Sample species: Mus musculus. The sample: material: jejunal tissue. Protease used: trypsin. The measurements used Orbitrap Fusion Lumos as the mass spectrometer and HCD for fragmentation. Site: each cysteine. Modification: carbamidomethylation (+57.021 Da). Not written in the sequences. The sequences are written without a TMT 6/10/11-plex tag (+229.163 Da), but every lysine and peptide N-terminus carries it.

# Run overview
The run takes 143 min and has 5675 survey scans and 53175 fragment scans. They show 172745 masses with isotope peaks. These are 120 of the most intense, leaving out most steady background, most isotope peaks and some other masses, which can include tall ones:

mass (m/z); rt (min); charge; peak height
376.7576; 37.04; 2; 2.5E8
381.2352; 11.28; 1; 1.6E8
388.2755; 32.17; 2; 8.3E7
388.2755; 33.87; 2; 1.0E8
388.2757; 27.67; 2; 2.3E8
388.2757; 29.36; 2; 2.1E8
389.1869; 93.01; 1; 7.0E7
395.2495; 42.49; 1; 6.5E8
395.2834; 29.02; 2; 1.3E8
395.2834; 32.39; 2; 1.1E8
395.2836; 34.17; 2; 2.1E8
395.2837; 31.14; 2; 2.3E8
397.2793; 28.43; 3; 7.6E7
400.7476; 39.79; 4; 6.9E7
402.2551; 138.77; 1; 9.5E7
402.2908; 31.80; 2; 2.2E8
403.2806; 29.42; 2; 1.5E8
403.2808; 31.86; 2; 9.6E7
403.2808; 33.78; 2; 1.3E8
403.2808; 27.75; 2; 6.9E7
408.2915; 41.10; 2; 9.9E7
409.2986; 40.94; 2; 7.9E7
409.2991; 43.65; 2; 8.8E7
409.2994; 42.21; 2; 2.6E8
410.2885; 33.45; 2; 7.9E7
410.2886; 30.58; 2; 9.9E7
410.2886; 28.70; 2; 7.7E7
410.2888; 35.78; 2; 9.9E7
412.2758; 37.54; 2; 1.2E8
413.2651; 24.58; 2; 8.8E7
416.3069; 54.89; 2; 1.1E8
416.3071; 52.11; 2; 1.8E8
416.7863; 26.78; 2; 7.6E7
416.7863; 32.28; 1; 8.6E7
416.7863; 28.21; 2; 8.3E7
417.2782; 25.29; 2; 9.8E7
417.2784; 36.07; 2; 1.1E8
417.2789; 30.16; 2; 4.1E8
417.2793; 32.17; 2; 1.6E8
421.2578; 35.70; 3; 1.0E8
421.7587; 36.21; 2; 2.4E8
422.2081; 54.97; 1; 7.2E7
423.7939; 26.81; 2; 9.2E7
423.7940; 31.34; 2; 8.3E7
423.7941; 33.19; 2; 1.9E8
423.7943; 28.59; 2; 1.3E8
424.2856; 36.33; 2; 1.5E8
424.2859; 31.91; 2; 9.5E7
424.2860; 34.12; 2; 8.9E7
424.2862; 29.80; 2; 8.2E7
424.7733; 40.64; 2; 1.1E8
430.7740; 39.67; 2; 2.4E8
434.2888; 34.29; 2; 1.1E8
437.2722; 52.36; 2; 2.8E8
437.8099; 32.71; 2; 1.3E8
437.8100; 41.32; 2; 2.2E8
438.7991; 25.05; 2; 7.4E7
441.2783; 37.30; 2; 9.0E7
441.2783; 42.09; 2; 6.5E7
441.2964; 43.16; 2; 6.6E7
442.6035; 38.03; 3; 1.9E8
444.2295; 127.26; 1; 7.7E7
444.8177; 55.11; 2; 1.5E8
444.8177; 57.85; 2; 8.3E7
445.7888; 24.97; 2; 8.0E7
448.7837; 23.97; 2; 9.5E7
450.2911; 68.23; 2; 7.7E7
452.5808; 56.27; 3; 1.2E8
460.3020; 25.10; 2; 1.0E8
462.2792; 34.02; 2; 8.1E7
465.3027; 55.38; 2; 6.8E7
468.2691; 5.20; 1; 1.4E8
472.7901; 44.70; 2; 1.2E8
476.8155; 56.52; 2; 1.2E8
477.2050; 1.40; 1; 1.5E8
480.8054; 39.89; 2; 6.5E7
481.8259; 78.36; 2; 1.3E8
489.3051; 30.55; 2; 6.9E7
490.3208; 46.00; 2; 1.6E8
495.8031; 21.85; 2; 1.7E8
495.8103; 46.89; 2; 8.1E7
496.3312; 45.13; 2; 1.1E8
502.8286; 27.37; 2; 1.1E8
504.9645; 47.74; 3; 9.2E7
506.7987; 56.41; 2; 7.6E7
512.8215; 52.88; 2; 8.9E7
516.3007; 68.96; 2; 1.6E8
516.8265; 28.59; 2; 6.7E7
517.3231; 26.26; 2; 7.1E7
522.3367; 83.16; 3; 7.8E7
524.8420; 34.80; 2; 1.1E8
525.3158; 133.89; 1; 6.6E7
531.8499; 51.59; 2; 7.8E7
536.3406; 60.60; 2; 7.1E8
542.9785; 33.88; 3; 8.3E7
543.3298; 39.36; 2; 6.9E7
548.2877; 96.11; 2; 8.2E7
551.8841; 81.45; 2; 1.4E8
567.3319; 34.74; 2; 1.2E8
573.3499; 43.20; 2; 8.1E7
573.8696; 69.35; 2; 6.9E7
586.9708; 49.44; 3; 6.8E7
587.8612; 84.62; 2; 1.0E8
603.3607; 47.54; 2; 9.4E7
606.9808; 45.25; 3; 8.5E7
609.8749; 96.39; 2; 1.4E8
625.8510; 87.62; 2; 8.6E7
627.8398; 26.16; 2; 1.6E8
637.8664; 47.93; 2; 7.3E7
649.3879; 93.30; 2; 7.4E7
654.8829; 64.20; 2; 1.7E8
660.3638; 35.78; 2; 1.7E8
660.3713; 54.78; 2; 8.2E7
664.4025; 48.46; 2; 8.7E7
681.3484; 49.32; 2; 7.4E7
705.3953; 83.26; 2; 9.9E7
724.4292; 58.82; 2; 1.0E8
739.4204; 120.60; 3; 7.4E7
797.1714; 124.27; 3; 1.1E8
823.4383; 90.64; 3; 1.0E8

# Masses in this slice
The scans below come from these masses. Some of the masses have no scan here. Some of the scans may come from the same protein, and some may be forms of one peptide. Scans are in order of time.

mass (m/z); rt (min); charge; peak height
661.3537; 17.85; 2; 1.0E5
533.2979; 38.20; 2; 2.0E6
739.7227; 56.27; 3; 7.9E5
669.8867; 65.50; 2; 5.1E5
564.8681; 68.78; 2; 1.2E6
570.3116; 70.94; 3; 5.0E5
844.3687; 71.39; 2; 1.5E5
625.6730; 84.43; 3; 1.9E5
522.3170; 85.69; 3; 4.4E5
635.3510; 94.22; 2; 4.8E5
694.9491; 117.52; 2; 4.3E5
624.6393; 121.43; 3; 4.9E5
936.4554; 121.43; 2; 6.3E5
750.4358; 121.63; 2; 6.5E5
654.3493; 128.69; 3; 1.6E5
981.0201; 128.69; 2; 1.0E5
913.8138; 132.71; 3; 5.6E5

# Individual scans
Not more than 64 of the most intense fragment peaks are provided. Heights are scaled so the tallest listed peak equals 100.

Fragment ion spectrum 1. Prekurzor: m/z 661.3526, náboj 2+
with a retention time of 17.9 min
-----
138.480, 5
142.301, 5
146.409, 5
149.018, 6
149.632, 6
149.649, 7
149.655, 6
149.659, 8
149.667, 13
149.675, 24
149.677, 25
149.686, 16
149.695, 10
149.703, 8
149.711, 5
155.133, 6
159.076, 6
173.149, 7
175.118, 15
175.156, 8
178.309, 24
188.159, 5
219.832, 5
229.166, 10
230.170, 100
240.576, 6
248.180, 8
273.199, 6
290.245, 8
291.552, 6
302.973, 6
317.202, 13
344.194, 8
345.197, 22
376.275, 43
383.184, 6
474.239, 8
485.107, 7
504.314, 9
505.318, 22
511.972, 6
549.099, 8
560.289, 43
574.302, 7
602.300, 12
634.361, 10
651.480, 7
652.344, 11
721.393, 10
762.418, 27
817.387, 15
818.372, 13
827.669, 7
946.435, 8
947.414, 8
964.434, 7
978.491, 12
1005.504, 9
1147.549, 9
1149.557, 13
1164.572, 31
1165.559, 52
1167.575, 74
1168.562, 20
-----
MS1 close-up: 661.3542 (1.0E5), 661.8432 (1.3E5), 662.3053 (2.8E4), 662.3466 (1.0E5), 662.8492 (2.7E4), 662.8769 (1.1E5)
Ion assignments: 376.28 (y1 +K), 505.32 (y2 +E), 634.36 (y3 +E), 762.42 (y4 +Q), 1005.50 (y7 +AGD), 317.20 (b1 +S), 560.29 (b4 +AGD), 817.39 (b6 +QE), 946.44 (b7 +E), 652.34 (prec-H2O++), 230.17 (intact tag)
Possible sequences:
- SAGDQEEK	0.98
Source protein: Hypoxia up-regulated protein 1 (Hyou1, Q9JKR6)

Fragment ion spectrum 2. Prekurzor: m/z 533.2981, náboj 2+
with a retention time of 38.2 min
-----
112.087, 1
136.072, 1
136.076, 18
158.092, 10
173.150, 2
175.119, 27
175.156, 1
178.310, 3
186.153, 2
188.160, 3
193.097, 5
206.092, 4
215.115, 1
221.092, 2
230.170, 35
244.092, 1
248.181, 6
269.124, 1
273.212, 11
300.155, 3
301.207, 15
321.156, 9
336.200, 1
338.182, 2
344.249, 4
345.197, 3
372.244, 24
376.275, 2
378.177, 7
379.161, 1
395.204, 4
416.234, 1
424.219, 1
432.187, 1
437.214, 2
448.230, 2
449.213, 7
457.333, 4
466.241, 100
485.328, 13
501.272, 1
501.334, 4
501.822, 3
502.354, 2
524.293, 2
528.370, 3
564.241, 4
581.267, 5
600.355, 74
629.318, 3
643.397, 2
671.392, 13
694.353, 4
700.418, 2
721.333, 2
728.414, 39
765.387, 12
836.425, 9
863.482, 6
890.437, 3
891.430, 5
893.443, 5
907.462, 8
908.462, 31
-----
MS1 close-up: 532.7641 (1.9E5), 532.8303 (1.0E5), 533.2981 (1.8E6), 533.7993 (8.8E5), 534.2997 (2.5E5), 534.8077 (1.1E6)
Ion assignments: 175.12 (y1 +R), 338.18 (y2 +Y), 395.20 (y3 +G), 466.24 (y4 +A), 581.27 (y5 +D), 694.35 (y6 +I), 765.39 (y7 +A), 301.21 (b1 +A), 372.24 (b2 +A), 485.33 (b3 +I), 600.36 (b4 +D), 671.39 (b5 +A), 728.41 (b6 +G), 158.09 (y1-NH3), 321.16 (y2-NH3), 378.18 (y3-NH3), 448.23 (y4-H2O), 449.21 (y4-NH3), 564.24 (y5-NH3), 273.21 (a1), 344.25 (a2), 457.33 (a3), 643.40 (a5), 700.42 (a6), 524.29 (prec-H2O++), 193.10 (int(GY-CO)), 221.09 (int(GY)), 244.09 (int(DAG)), 300.16 (int(AID)), 112.09 (imm. R-NH3), 136.08 (imm. Y), 230.17 (intact tag)
Possible sequences:
- AAIDAGYR	0.99
Source protein: Aldo-keto reductase family 1 member B7 (Akr1b7, P21300) (or a close relative)

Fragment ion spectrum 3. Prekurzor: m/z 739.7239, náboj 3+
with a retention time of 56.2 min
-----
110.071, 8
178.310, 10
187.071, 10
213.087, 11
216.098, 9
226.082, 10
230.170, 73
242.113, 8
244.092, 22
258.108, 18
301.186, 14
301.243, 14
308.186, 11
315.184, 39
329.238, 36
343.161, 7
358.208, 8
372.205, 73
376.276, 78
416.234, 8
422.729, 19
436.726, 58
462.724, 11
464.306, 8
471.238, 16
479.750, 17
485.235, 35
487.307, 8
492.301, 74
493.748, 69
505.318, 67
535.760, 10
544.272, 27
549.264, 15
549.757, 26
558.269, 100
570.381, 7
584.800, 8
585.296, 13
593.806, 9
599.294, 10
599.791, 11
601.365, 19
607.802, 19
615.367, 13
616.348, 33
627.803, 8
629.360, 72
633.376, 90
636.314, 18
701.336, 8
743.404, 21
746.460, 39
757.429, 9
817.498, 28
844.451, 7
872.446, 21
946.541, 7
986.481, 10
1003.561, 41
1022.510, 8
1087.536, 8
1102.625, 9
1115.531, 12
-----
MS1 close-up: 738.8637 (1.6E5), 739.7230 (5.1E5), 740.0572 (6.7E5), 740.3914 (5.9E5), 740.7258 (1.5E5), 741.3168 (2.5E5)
Ion assignments: 376.28 (y1 +K), 505.32 (y2 +E), 633.38 (y3 +Q), 746.46 (y4 +I), 817.50 (y5 +A), 946.54 (y6 +E), 1003.56 (y7 +G), 1102.63 (y8 +V), 329.24 (b1 +V), 492.30 (b2 +Y), 629.36 (b3 +H), 315.18 (b3++), 743.40 (b4 +N), 372.21 (b4++), 872.45 (b5 +E), 436.73 (b5++), 986.48 (b6 +N), 493.75 (b6++), 1115.53 (b7 +E), 558.27 (b7++), 607.80 (b8++ +V), 636.31 (b9++ +G), 487.31 (y2-H2O), 615.37 (y3-H2O), 308.19 (y3-H2O++), 485.24 (b6-NH3++), 549.26 (b7-H2O++), 549.76 (b7-NH3++), 599.29 (b8-NH3++), 627.80 (b9-NH3++), 301.24 (a1), 464.31 (a2), 601.37 (a3), 844.45 (a5), 1087.54 (a7), 187.07 (int(GE)), 216.10 (int(NE-CO)), 226.08 (int(NE-H2O)), 244.09 (int(NE)), 258.11 (int(QE)), 343.16 (int(NEV)), 110.07 (imm. H), 230.17 (intact tag), 599.79 (b8-NH3++ 13C)
Possible sequences:
- VYHNENEVGEAIQEK	0.99
Source protein: Aldo-keto reductase family 1 member B7 (Akr1b7, P21300)

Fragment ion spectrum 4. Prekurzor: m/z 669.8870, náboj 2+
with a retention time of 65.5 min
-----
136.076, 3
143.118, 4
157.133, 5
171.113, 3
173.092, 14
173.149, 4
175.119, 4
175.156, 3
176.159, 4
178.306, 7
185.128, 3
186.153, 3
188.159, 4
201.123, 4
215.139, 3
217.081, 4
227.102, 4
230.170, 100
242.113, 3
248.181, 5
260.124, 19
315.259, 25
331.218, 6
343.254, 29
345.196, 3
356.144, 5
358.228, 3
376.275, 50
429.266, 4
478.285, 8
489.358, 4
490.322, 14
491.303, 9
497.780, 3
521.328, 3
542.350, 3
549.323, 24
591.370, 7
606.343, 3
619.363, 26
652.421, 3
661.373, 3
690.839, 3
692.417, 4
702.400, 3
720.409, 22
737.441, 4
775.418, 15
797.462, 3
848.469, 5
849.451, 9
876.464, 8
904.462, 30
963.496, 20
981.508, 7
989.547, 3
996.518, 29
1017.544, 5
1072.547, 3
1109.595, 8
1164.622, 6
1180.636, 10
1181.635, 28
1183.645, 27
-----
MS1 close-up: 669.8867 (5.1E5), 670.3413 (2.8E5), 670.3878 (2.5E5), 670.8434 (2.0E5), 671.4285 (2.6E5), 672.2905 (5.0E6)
Ion assignments: 376.28 (y1 +K), 491.30 (y2 +D), 849.45 (y5 +ETQ), 996.52 (y6 +F), 343.25 (b1 +I), 490.32 (b2 +F), 619.36 (b3 +E), 720.41 (b4 +T), 848.47 (b5 +Q), 963.50 (b6 +D), 702.40 (b4-H2O), 315.26 (a1), 591.37 (a3), 692.42 (a4), 661.37 (prec-NH3++), 230.17 (intact tag)
Possible sequences:
- IFETQDK	0.98
Source protein: Hypoxia up-regulated protein 1 (Hyou1, Q9JKR6)

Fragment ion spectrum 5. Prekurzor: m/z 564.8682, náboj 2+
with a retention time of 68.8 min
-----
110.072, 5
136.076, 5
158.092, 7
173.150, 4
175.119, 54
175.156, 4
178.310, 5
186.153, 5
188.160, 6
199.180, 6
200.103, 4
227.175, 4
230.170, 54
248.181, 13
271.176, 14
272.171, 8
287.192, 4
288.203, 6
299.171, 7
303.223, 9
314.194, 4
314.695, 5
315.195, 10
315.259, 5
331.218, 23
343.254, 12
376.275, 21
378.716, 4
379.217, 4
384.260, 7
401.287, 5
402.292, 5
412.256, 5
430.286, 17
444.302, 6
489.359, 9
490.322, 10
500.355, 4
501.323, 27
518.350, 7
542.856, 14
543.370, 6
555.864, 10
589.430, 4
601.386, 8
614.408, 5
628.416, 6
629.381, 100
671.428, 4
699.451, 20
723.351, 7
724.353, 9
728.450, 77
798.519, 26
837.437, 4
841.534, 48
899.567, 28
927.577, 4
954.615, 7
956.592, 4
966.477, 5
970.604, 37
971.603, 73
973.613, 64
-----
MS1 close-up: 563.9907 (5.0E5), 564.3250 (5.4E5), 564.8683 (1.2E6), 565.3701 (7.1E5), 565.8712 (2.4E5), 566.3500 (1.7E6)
Ion assignments: 175.12 (y1 +R), 288.20 (y2 +I), 401.29 (y3 +L), 500.36 (y4 +V), 628.42 (y5 +Q), 699.45 (y6 +A), 798.52 (y7 +V), 331.22 (b1 +T), 430.29 (b2 +V), 501.32 (b3 +A), 629.38 (b4 +Q), 728.45 (b5 +V), 841.53 (b6 +L), 954.62 (b7 +I), 158.09 (y1-NH3), 271.18 (y2-NH3), 384.26 (y3-NH3), 303.22 (a1), 402.29 (a2), 601.39 (a4), 555.86 (prec-H2O++), 199.18 (int(LI-CO)), 200.10 (int(AQ)), 227.18 (int(LI)), 299.17 (int(VAQ)), 412.26 (int(AQVL)), 230.17 (intact tag)
Possible sequences:
- TVAQVLIR	0.99
Source protein: Aldo-keto reductase family 1 member B7 (Akr1b7, P21300)

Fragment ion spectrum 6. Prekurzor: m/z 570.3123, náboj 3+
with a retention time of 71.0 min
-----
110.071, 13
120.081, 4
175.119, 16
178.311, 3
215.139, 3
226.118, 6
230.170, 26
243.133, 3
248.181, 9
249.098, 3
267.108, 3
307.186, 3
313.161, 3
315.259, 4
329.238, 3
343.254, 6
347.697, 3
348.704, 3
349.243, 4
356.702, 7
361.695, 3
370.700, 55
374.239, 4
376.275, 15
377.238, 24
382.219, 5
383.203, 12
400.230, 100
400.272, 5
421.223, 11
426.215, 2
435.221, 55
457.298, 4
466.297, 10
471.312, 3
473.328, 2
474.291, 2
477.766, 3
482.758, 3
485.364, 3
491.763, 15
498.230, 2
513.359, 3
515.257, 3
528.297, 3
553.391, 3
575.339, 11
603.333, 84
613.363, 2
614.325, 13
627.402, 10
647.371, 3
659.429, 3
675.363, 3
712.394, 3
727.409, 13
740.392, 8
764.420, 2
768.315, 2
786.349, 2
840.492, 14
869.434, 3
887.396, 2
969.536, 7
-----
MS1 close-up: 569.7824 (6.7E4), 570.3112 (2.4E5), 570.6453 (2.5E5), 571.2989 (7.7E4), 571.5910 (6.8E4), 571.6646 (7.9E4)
Ion assignments: 175.12 (y1 +R), 400.23 (y3 +PQ), 515.26 (y4 +D), 614.33 (y5 +V), 727.41 (y6 +I), 840.49 (y7 +L), 969.54 (y8 +E), 377.24 (b1 +F), 474.29 (b2 +P), 603.33 (b3 +E), 740.39 (b4 +H), 370.70 (b4++), 869.43 (b5 +E), 435.22 (b5++), 491.76 (b6++ +L), 382.22 (y3-H2O), 383.20 (y3-NH3), 498.23 (y4-NH3), 361.70 (b4-H2O++), 426.22 (b5-H2O++), 482.76 (b6-H2O++), 349.24 (a1), 575.34 (a3), 712.39 (a4), 215.14 (int(EL-CO)), 226.12 (int(PQ)), 243.13 (int(EL)), 249.10 (int(EH-H2O)), 267.11 (int(EH)), 110.07 (imm. H), 120.08 (imm. F), 230.17 (intact tag)
Possible sequences:
- FPEHELIVDPQR	0.99
Source protein: Hypoxia up-regulated protein 1 (Hyou1, Q9JKR6)

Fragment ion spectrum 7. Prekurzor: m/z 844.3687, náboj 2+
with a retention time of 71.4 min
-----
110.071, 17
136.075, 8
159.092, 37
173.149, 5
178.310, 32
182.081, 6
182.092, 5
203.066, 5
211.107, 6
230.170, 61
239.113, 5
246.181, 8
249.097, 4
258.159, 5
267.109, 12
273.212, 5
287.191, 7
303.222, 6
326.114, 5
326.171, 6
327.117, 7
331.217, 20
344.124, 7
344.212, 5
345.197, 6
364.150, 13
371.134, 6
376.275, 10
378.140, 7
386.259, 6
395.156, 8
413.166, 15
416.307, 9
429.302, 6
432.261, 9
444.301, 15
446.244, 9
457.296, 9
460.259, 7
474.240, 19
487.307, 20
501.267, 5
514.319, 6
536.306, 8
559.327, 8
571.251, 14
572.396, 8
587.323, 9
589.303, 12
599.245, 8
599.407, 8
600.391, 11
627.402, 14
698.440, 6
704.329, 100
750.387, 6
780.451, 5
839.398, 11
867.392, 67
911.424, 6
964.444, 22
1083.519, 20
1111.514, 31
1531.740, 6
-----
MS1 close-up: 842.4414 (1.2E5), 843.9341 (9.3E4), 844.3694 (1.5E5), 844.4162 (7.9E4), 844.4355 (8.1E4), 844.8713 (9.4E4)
Ion assignments: 182.08 (y1 +Y), 331.22 (b1 +T), 460.26 (b2 +E), 589.30 (b3 +E), 704.33 (b4 +D), 867.39 (b5 +Y), 964.44 (b6 +P), 1111.51 (b7 +F), 303.22 (a1), 432.26 (a2), 839.40 (a5), 1083.52 (a7), 110.07 (imm. H), 136.08 (imm. Y), 230.17 (intact tag)
Possible sequences:
- TEEDYPFHEEY	0.99
Source protein: Aldo-keto reductase family 1 member B7 (Akr1b7, P21300)

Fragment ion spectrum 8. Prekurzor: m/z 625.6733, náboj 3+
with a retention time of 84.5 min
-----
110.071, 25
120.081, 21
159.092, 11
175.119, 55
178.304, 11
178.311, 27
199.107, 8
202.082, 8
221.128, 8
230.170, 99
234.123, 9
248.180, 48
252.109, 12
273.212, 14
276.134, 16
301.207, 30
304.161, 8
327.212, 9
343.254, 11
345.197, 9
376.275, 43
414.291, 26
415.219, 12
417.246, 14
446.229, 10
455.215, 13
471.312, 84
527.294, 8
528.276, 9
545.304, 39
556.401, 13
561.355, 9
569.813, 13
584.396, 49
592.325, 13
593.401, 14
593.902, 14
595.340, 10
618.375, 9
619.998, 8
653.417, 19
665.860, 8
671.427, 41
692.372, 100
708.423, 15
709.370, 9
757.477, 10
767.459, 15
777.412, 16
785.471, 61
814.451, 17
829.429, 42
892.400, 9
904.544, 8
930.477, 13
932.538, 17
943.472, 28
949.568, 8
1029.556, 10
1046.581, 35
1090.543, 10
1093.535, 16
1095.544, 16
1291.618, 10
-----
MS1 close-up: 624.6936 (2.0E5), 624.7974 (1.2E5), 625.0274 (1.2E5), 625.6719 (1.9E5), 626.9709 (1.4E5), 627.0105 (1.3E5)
Ion assignments: 175.12 (y1 +R), 304.16 (y2 +E), 417.25 (y3 +I), 545.30 (y4 +Q), 692.37 (y5 +F), 829.43 (y6 +H), 415.22 (y6++), 943.47 (y7 +N), 1090.54 (y8 +F), 1291.62 (y10 +SN), 301.21 (b1 +A), 414.29 (b2 +L), 471.31 (b3 +G), 584.40 (b4 +I), 671.43 (b5 +S), 785.47 (b6 +N), 932.54 (b7 +F), 1046.58 (b8 +N), 592.33 (b9++ +H), 665.86 (b10++ +F), 527.29 (y4-H2O), 528.28 (y4-NH3), 653.42 (b5-H2O), 767.46 (b6-H2O), 1029.56 (b8-NH3), 273.21 (a1), 556.40 (a4), 757.48 (a6), 904.54 (a7), 620.00 (prec-NH3+++), 202.08 (int(SN)), 252.11 (int(NH)), 276.13 (int(FQ)), 110.07 (imm. H), 120.08 (imm. F), 230.17 (intact tag)
Possible sequences:
- ALGISNFNHFQIER	0.99
Source protein: Aldo-keto reductase family 1 member B7 (Akr1b7, P21300)

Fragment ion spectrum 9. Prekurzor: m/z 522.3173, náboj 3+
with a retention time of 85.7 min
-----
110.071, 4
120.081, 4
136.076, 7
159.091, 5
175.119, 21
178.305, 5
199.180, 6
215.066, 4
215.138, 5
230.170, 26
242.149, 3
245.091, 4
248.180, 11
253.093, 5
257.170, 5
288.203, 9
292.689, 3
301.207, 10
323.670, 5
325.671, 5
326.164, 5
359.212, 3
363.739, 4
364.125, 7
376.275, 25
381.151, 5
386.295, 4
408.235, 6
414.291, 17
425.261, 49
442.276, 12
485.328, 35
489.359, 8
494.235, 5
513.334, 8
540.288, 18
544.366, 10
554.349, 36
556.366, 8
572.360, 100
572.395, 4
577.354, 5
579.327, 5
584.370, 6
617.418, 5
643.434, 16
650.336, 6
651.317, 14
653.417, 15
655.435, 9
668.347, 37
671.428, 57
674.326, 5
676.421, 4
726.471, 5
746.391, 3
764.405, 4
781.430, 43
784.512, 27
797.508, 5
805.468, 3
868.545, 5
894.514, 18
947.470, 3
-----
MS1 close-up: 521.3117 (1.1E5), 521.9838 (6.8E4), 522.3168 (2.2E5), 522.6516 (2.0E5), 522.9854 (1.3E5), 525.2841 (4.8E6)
Ion assignments: 175.12 (y1 +R), 288.20 (y2 +I), 425.26 (y3 +H), 540.29 (y4 +D), 668.35 (y5 +Q), 781.43 (y6 +L), 894.51 (y7 +L), 301.21 (b1 +A), 414.29 (b2 +L), 485.33 (b3 +A), 572.36 (b4 +S), 671.43 (b5 +V), 784.51 (b6 +L), 408.24 (y3-NH3), 650.34 (y5-H2O), 651.32 (y5-NH3), 325.67 (y5-H2O++), 326.16 (y5-NH3++), 764.41 (y6-NH3), 554.35 (b4-H2O), 653.42 (b5-H2O), 386.30 (a2), 544.37 (a4), 643.43 (a5), 242.15 (int(LQ)), 253.09 (int(DH)), 381.15 (int(QDH)), 494.24 (int(LQDH)), 110.07 (imm. H), 230.17 (intact tag)
Possible sequences:
- ALASVLLQDHIR	0.99
Source protein: Atlastin-3 (Atl3, Q91YH5)

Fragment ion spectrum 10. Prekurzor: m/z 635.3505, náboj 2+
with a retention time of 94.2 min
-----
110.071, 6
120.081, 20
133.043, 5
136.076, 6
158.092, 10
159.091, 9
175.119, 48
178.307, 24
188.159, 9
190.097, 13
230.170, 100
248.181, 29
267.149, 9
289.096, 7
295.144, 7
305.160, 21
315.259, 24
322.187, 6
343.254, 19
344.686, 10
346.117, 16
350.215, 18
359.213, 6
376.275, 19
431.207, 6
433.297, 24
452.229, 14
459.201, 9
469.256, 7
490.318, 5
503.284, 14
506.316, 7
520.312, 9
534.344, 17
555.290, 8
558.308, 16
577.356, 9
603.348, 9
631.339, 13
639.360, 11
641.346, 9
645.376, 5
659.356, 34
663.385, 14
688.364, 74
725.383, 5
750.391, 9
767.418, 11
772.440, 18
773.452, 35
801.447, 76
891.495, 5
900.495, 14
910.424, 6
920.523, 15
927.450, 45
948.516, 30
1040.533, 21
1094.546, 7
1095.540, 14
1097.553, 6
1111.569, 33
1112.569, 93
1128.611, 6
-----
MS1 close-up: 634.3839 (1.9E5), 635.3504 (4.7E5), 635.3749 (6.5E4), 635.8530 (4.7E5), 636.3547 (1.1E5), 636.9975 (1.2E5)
Ion assignments: 175.12 (y1 +R), 322.19 (y2 +F), 469.26 (y3 +F), 639.36 (y5 +GL), 767.42 (y6 +Q), 927.45 (y7 +C), 343.25 (b1 +L), 503.28 (b2 +C), 631.34 (b3 +Q), 688.36 (b4 +G), 801.45 (b5 +L), 948.52 (b6 +F), 158.09 (y1-NH3), 305.16 (y2-NH3), 452.23 (y3-NH3), 750.39 (y6-NH3), 910.42 (y7-NH3), 315.26 (a1), 603.35 (a3), 773.45 (a5), 920.52 (a6), 346.12 (int(CQG)), 459.20 (int(CQGL)), 120.08 (imm. F), 133.04 (imm. C(cam)), 230.17 (intact tag)
Possible sequences:
- LCQGLFFR	0.99
Source protein: Hypoxia up-regulated protein 1 (Hyou1, Q9JKR6)

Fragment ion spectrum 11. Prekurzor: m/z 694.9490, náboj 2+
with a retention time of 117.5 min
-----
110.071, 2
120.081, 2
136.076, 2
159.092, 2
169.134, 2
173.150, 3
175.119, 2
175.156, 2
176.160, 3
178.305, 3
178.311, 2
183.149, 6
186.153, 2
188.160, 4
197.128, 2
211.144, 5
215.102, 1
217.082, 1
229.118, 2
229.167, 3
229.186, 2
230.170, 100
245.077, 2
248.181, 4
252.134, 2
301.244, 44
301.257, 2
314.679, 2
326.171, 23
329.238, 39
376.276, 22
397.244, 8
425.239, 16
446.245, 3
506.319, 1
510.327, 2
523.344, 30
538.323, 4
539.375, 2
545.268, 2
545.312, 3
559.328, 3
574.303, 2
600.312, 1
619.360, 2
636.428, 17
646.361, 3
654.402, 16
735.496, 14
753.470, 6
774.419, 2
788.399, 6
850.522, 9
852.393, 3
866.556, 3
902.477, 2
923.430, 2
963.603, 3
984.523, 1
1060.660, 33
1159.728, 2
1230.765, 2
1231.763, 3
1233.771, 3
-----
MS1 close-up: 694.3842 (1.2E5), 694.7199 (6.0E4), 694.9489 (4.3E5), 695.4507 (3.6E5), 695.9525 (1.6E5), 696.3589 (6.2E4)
Ion assignments: 376.28 (y1 +K), 523.34 (y2 +F), 636.43 (y3 +I), 735.50 (y4 +V), 850.52 (y5 +D), 963.60 (y6 +L), 1060.66 (y7 +P), 329.24 (b1 +V), 539.38 (b3 +PL), 654.40 (b4 +D), 753.47 (b5 +V), 866.56 (b6 +I), 506.32 (y2-NH3), 301.24 (a1), 183.15 (int(PL-CO)), 211.14 (int(PL)), 215.10 (int(DV)), 229.12 (int(LD)), 326.17 (int(PLD)), 425.24 (int(PLDV)), 538.32 (int(PLDVI)), 120.08 (imm. F), 230.17 (intact tag)
Possible sequences:
- VPLDVIFK	0.99
Source protein: Lysosome-associated membrane glycoprotein 2 (Lamp2, P17047)
Further peaks fit a co-eluting peptide: TDVTQQLSTLFQDK, charge 3, m/z 694.72; its peaks: 446.25 (b2), 545.31 (b3), 619.36 (y3), 646.36 (b4), 774.42 (b5), 902.48 (b6)

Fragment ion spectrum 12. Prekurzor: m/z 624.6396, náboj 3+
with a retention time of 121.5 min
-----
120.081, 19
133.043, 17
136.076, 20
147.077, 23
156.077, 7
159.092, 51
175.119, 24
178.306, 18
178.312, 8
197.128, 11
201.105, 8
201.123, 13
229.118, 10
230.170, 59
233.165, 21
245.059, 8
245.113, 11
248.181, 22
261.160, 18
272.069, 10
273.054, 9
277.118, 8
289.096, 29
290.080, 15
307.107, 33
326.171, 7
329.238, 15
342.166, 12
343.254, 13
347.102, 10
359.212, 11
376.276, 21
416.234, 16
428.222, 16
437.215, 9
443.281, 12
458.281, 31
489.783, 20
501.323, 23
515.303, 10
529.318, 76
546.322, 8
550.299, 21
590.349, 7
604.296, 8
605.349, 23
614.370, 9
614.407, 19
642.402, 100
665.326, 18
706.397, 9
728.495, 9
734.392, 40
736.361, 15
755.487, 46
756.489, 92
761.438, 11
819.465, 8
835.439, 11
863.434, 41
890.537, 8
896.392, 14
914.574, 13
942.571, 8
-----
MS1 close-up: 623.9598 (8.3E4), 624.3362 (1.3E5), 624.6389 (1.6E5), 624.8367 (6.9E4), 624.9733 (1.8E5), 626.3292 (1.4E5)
Ion assignments: 175.12 (y1 +R), 437.22 (y3 +FD), 550.30 (y4 +L), 665.33 (y5 +D), 736.36 (y6 +A), 896.39 (y7 +C), 329.24 (b1 +V), 458.28 (b2 +E), 605.35 (b3 +F), 734.39 (b4 +E), 863.43 (b5 +E), 706.40 (a4), 835.44 (a5), 347.10 (int(CAD)), 120.08 (imm. F), 133.04 (imm. C(cam)), 230.17 (intact tag)
Possible sequences:
- VEFEELCADLFDR	0.99
Source protein: Hypoxia up-regulated protein 1 (Hyou1, Q9JKR6)

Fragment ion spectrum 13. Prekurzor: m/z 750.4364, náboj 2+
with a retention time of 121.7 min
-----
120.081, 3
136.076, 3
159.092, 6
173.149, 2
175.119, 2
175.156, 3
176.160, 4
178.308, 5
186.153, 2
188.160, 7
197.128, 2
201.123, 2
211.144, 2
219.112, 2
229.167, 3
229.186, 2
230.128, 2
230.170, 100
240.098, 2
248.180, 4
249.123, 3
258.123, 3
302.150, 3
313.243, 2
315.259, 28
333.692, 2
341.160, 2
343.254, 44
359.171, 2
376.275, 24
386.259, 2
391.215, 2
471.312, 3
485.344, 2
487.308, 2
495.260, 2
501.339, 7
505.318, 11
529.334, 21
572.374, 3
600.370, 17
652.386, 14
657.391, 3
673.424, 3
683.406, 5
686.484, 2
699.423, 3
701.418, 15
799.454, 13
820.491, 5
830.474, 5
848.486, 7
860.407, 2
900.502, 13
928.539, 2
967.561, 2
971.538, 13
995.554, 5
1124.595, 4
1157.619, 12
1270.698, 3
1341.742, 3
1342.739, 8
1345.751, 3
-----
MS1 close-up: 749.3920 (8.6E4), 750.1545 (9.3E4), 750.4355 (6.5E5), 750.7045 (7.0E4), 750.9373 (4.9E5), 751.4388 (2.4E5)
Ion assignments: 376.28 (y1 +K), 505.32 (y2 +E), 652.39 (y3 +F), 799.45 (y4 +F), 900.50 (y5 +T), 971.54 (y6 +A), 1157.62 (y7 +W), 343.25 (b1 +L), 529.33 (b2 +W), 600.37 (b3 +A), 701.42 (b4 +T), 848.49 (b5 +F), 995.55 (b6 +F), 1124.60 (b7 +E), 487.31 (y2-H2O), 683.41 (b4-H2O), 830.47 (b5-H2O), 315.26 (a1), 501.34 (a2), 572.37 (a3), 673.42 (a4), 820.49 (a5), 967.56 (a6), 230.13 (int(WA-CO)), 249.12 (int(TF)), 258.12 (int(WA)), 341.16 (int(WAT-H2O)), 359.17 (int(WAT)), 120.08 (imm. F), 159.09 (imm. W), 230.17 (intact tag)
Possible sequences:
- LWATFFEK	0.99
Source protein: Aldo-keto reductase family 1 member B7 (Akr1b7, P21300)

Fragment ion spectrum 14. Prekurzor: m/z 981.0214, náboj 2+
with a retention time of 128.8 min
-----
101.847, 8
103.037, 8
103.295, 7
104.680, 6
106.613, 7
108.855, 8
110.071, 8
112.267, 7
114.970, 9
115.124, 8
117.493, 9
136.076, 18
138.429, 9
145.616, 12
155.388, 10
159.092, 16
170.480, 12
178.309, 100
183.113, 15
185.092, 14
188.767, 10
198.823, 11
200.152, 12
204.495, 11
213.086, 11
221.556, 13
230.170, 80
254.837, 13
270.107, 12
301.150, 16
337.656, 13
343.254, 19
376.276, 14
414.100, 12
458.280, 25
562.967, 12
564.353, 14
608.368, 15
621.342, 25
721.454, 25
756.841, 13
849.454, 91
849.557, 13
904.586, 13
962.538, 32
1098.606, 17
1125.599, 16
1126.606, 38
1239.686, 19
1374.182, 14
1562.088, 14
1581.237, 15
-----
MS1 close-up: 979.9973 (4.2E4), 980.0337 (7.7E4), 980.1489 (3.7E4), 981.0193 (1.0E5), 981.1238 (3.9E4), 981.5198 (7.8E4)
Ion assignments: 301.15 (y3 +PQG), 343.25 (b1 +L), 458.28 (b2 +D), 621.34 (b3 +Y), 849.45 (b5 +LD), 962.54 (b6 +L), 1125.60 (b7 +Y), 110.07 (imm. H), 136.08 (imm. Y), 159.09 (imm. W), 230.17 (intact tag)
Possible sequences:
- LDYLDLYLVHWPQG	0.99
Source protein: Aldo-keto reductase family 1 member B7 (Akr1b7, P21300)

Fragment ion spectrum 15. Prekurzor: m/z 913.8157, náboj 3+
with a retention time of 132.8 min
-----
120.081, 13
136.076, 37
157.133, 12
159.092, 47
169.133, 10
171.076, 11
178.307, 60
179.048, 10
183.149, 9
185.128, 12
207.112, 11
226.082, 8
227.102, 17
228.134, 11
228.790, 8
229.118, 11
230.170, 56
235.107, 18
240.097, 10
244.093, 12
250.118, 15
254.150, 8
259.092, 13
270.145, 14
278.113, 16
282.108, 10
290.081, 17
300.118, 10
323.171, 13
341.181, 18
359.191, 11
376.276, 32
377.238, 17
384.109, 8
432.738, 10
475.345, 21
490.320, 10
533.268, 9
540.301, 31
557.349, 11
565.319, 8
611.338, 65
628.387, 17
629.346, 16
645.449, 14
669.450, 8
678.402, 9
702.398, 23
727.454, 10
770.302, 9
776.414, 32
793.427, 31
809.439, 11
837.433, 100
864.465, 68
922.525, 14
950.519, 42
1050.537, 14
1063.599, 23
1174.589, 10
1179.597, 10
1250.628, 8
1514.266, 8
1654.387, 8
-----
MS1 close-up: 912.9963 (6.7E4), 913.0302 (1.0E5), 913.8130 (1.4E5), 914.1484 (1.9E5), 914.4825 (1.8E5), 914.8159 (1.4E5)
Ion assignments: 376.28 (y1 +K), 475.35 (y2 +V), 645.45 (y4 +GL), 565.32 (b3 +STF), 678.40 (b4 +L), 793.43 (b5 +D), 864.47 (b6 +A), 1050.54 (b7 +W), 1179.60 (b8 +E), 1250.63 (b9 +A), 120.08 (imm. F), 159.09 (imm. W), 230.17 (intact tag)
Possible sequences:
- STFLDAWEAMEELVDQGLVK	0.99
Source protein: Aldo-keto reductase family 1 member B7 (Akr1b7, P21300)

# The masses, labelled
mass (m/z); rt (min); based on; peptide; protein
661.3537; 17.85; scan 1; SAGDQEEK; Hyou1
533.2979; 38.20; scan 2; AAIDAGYR; Akr1b7 (or a close relative)
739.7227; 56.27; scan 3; VYHNENEVGEAIQEK; Akr1b7
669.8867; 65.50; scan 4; IFETQDK; Hyou1
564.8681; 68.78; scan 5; TVAQVLIR; Akr1b7
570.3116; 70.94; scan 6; FPEHELIVDPQR; Hyou1
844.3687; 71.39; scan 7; TEEDYPFHEEY; Akr1b7
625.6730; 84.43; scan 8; ALGISNFNHFQIER; Akr1b7
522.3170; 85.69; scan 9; ALASVLLQDHIR; Atl3
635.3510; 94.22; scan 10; LCQGLFFR; Hyou1
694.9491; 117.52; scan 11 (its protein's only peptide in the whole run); VPLDVIFK; Lamp2 (rests on one peptide)
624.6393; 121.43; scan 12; VEFEELCADLFDR; Hyou1
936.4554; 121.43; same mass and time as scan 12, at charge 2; VEFEELCADLFDR; Hyou1
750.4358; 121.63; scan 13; LWATFFEK; Akr1b7
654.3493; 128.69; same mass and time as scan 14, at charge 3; LDYLDLYLVHWPQG; Akr1b7
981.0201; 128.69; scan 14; LDYLDLYLVHWPQG; Akr1b7
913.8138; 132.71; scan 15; STFLDAWEAMEELVDQGLVK; Akr1b7

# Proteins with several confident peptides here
- Scans 1, 4, 6, 10 and 12: 5 peptides of Hypoxia up-regulated protein 1 (Hyou1, Q9JKR6). These scans cover residues 120-131, 346-358, 747-753, 804-811 and 933-940 of its 999 residues.
- Scans 2, 3, 5, 7, 8, 13, 14 and 15: 8 peptides of Aldo-keto reductase family 1 member B7 (Akr1b7, P21300). These scans cover residues 34-41, 48-62, 79-86, 102-115, 136-169, 244-251 and 306-316 of its 316 residues. 1 of the peptides could also come from a close relative.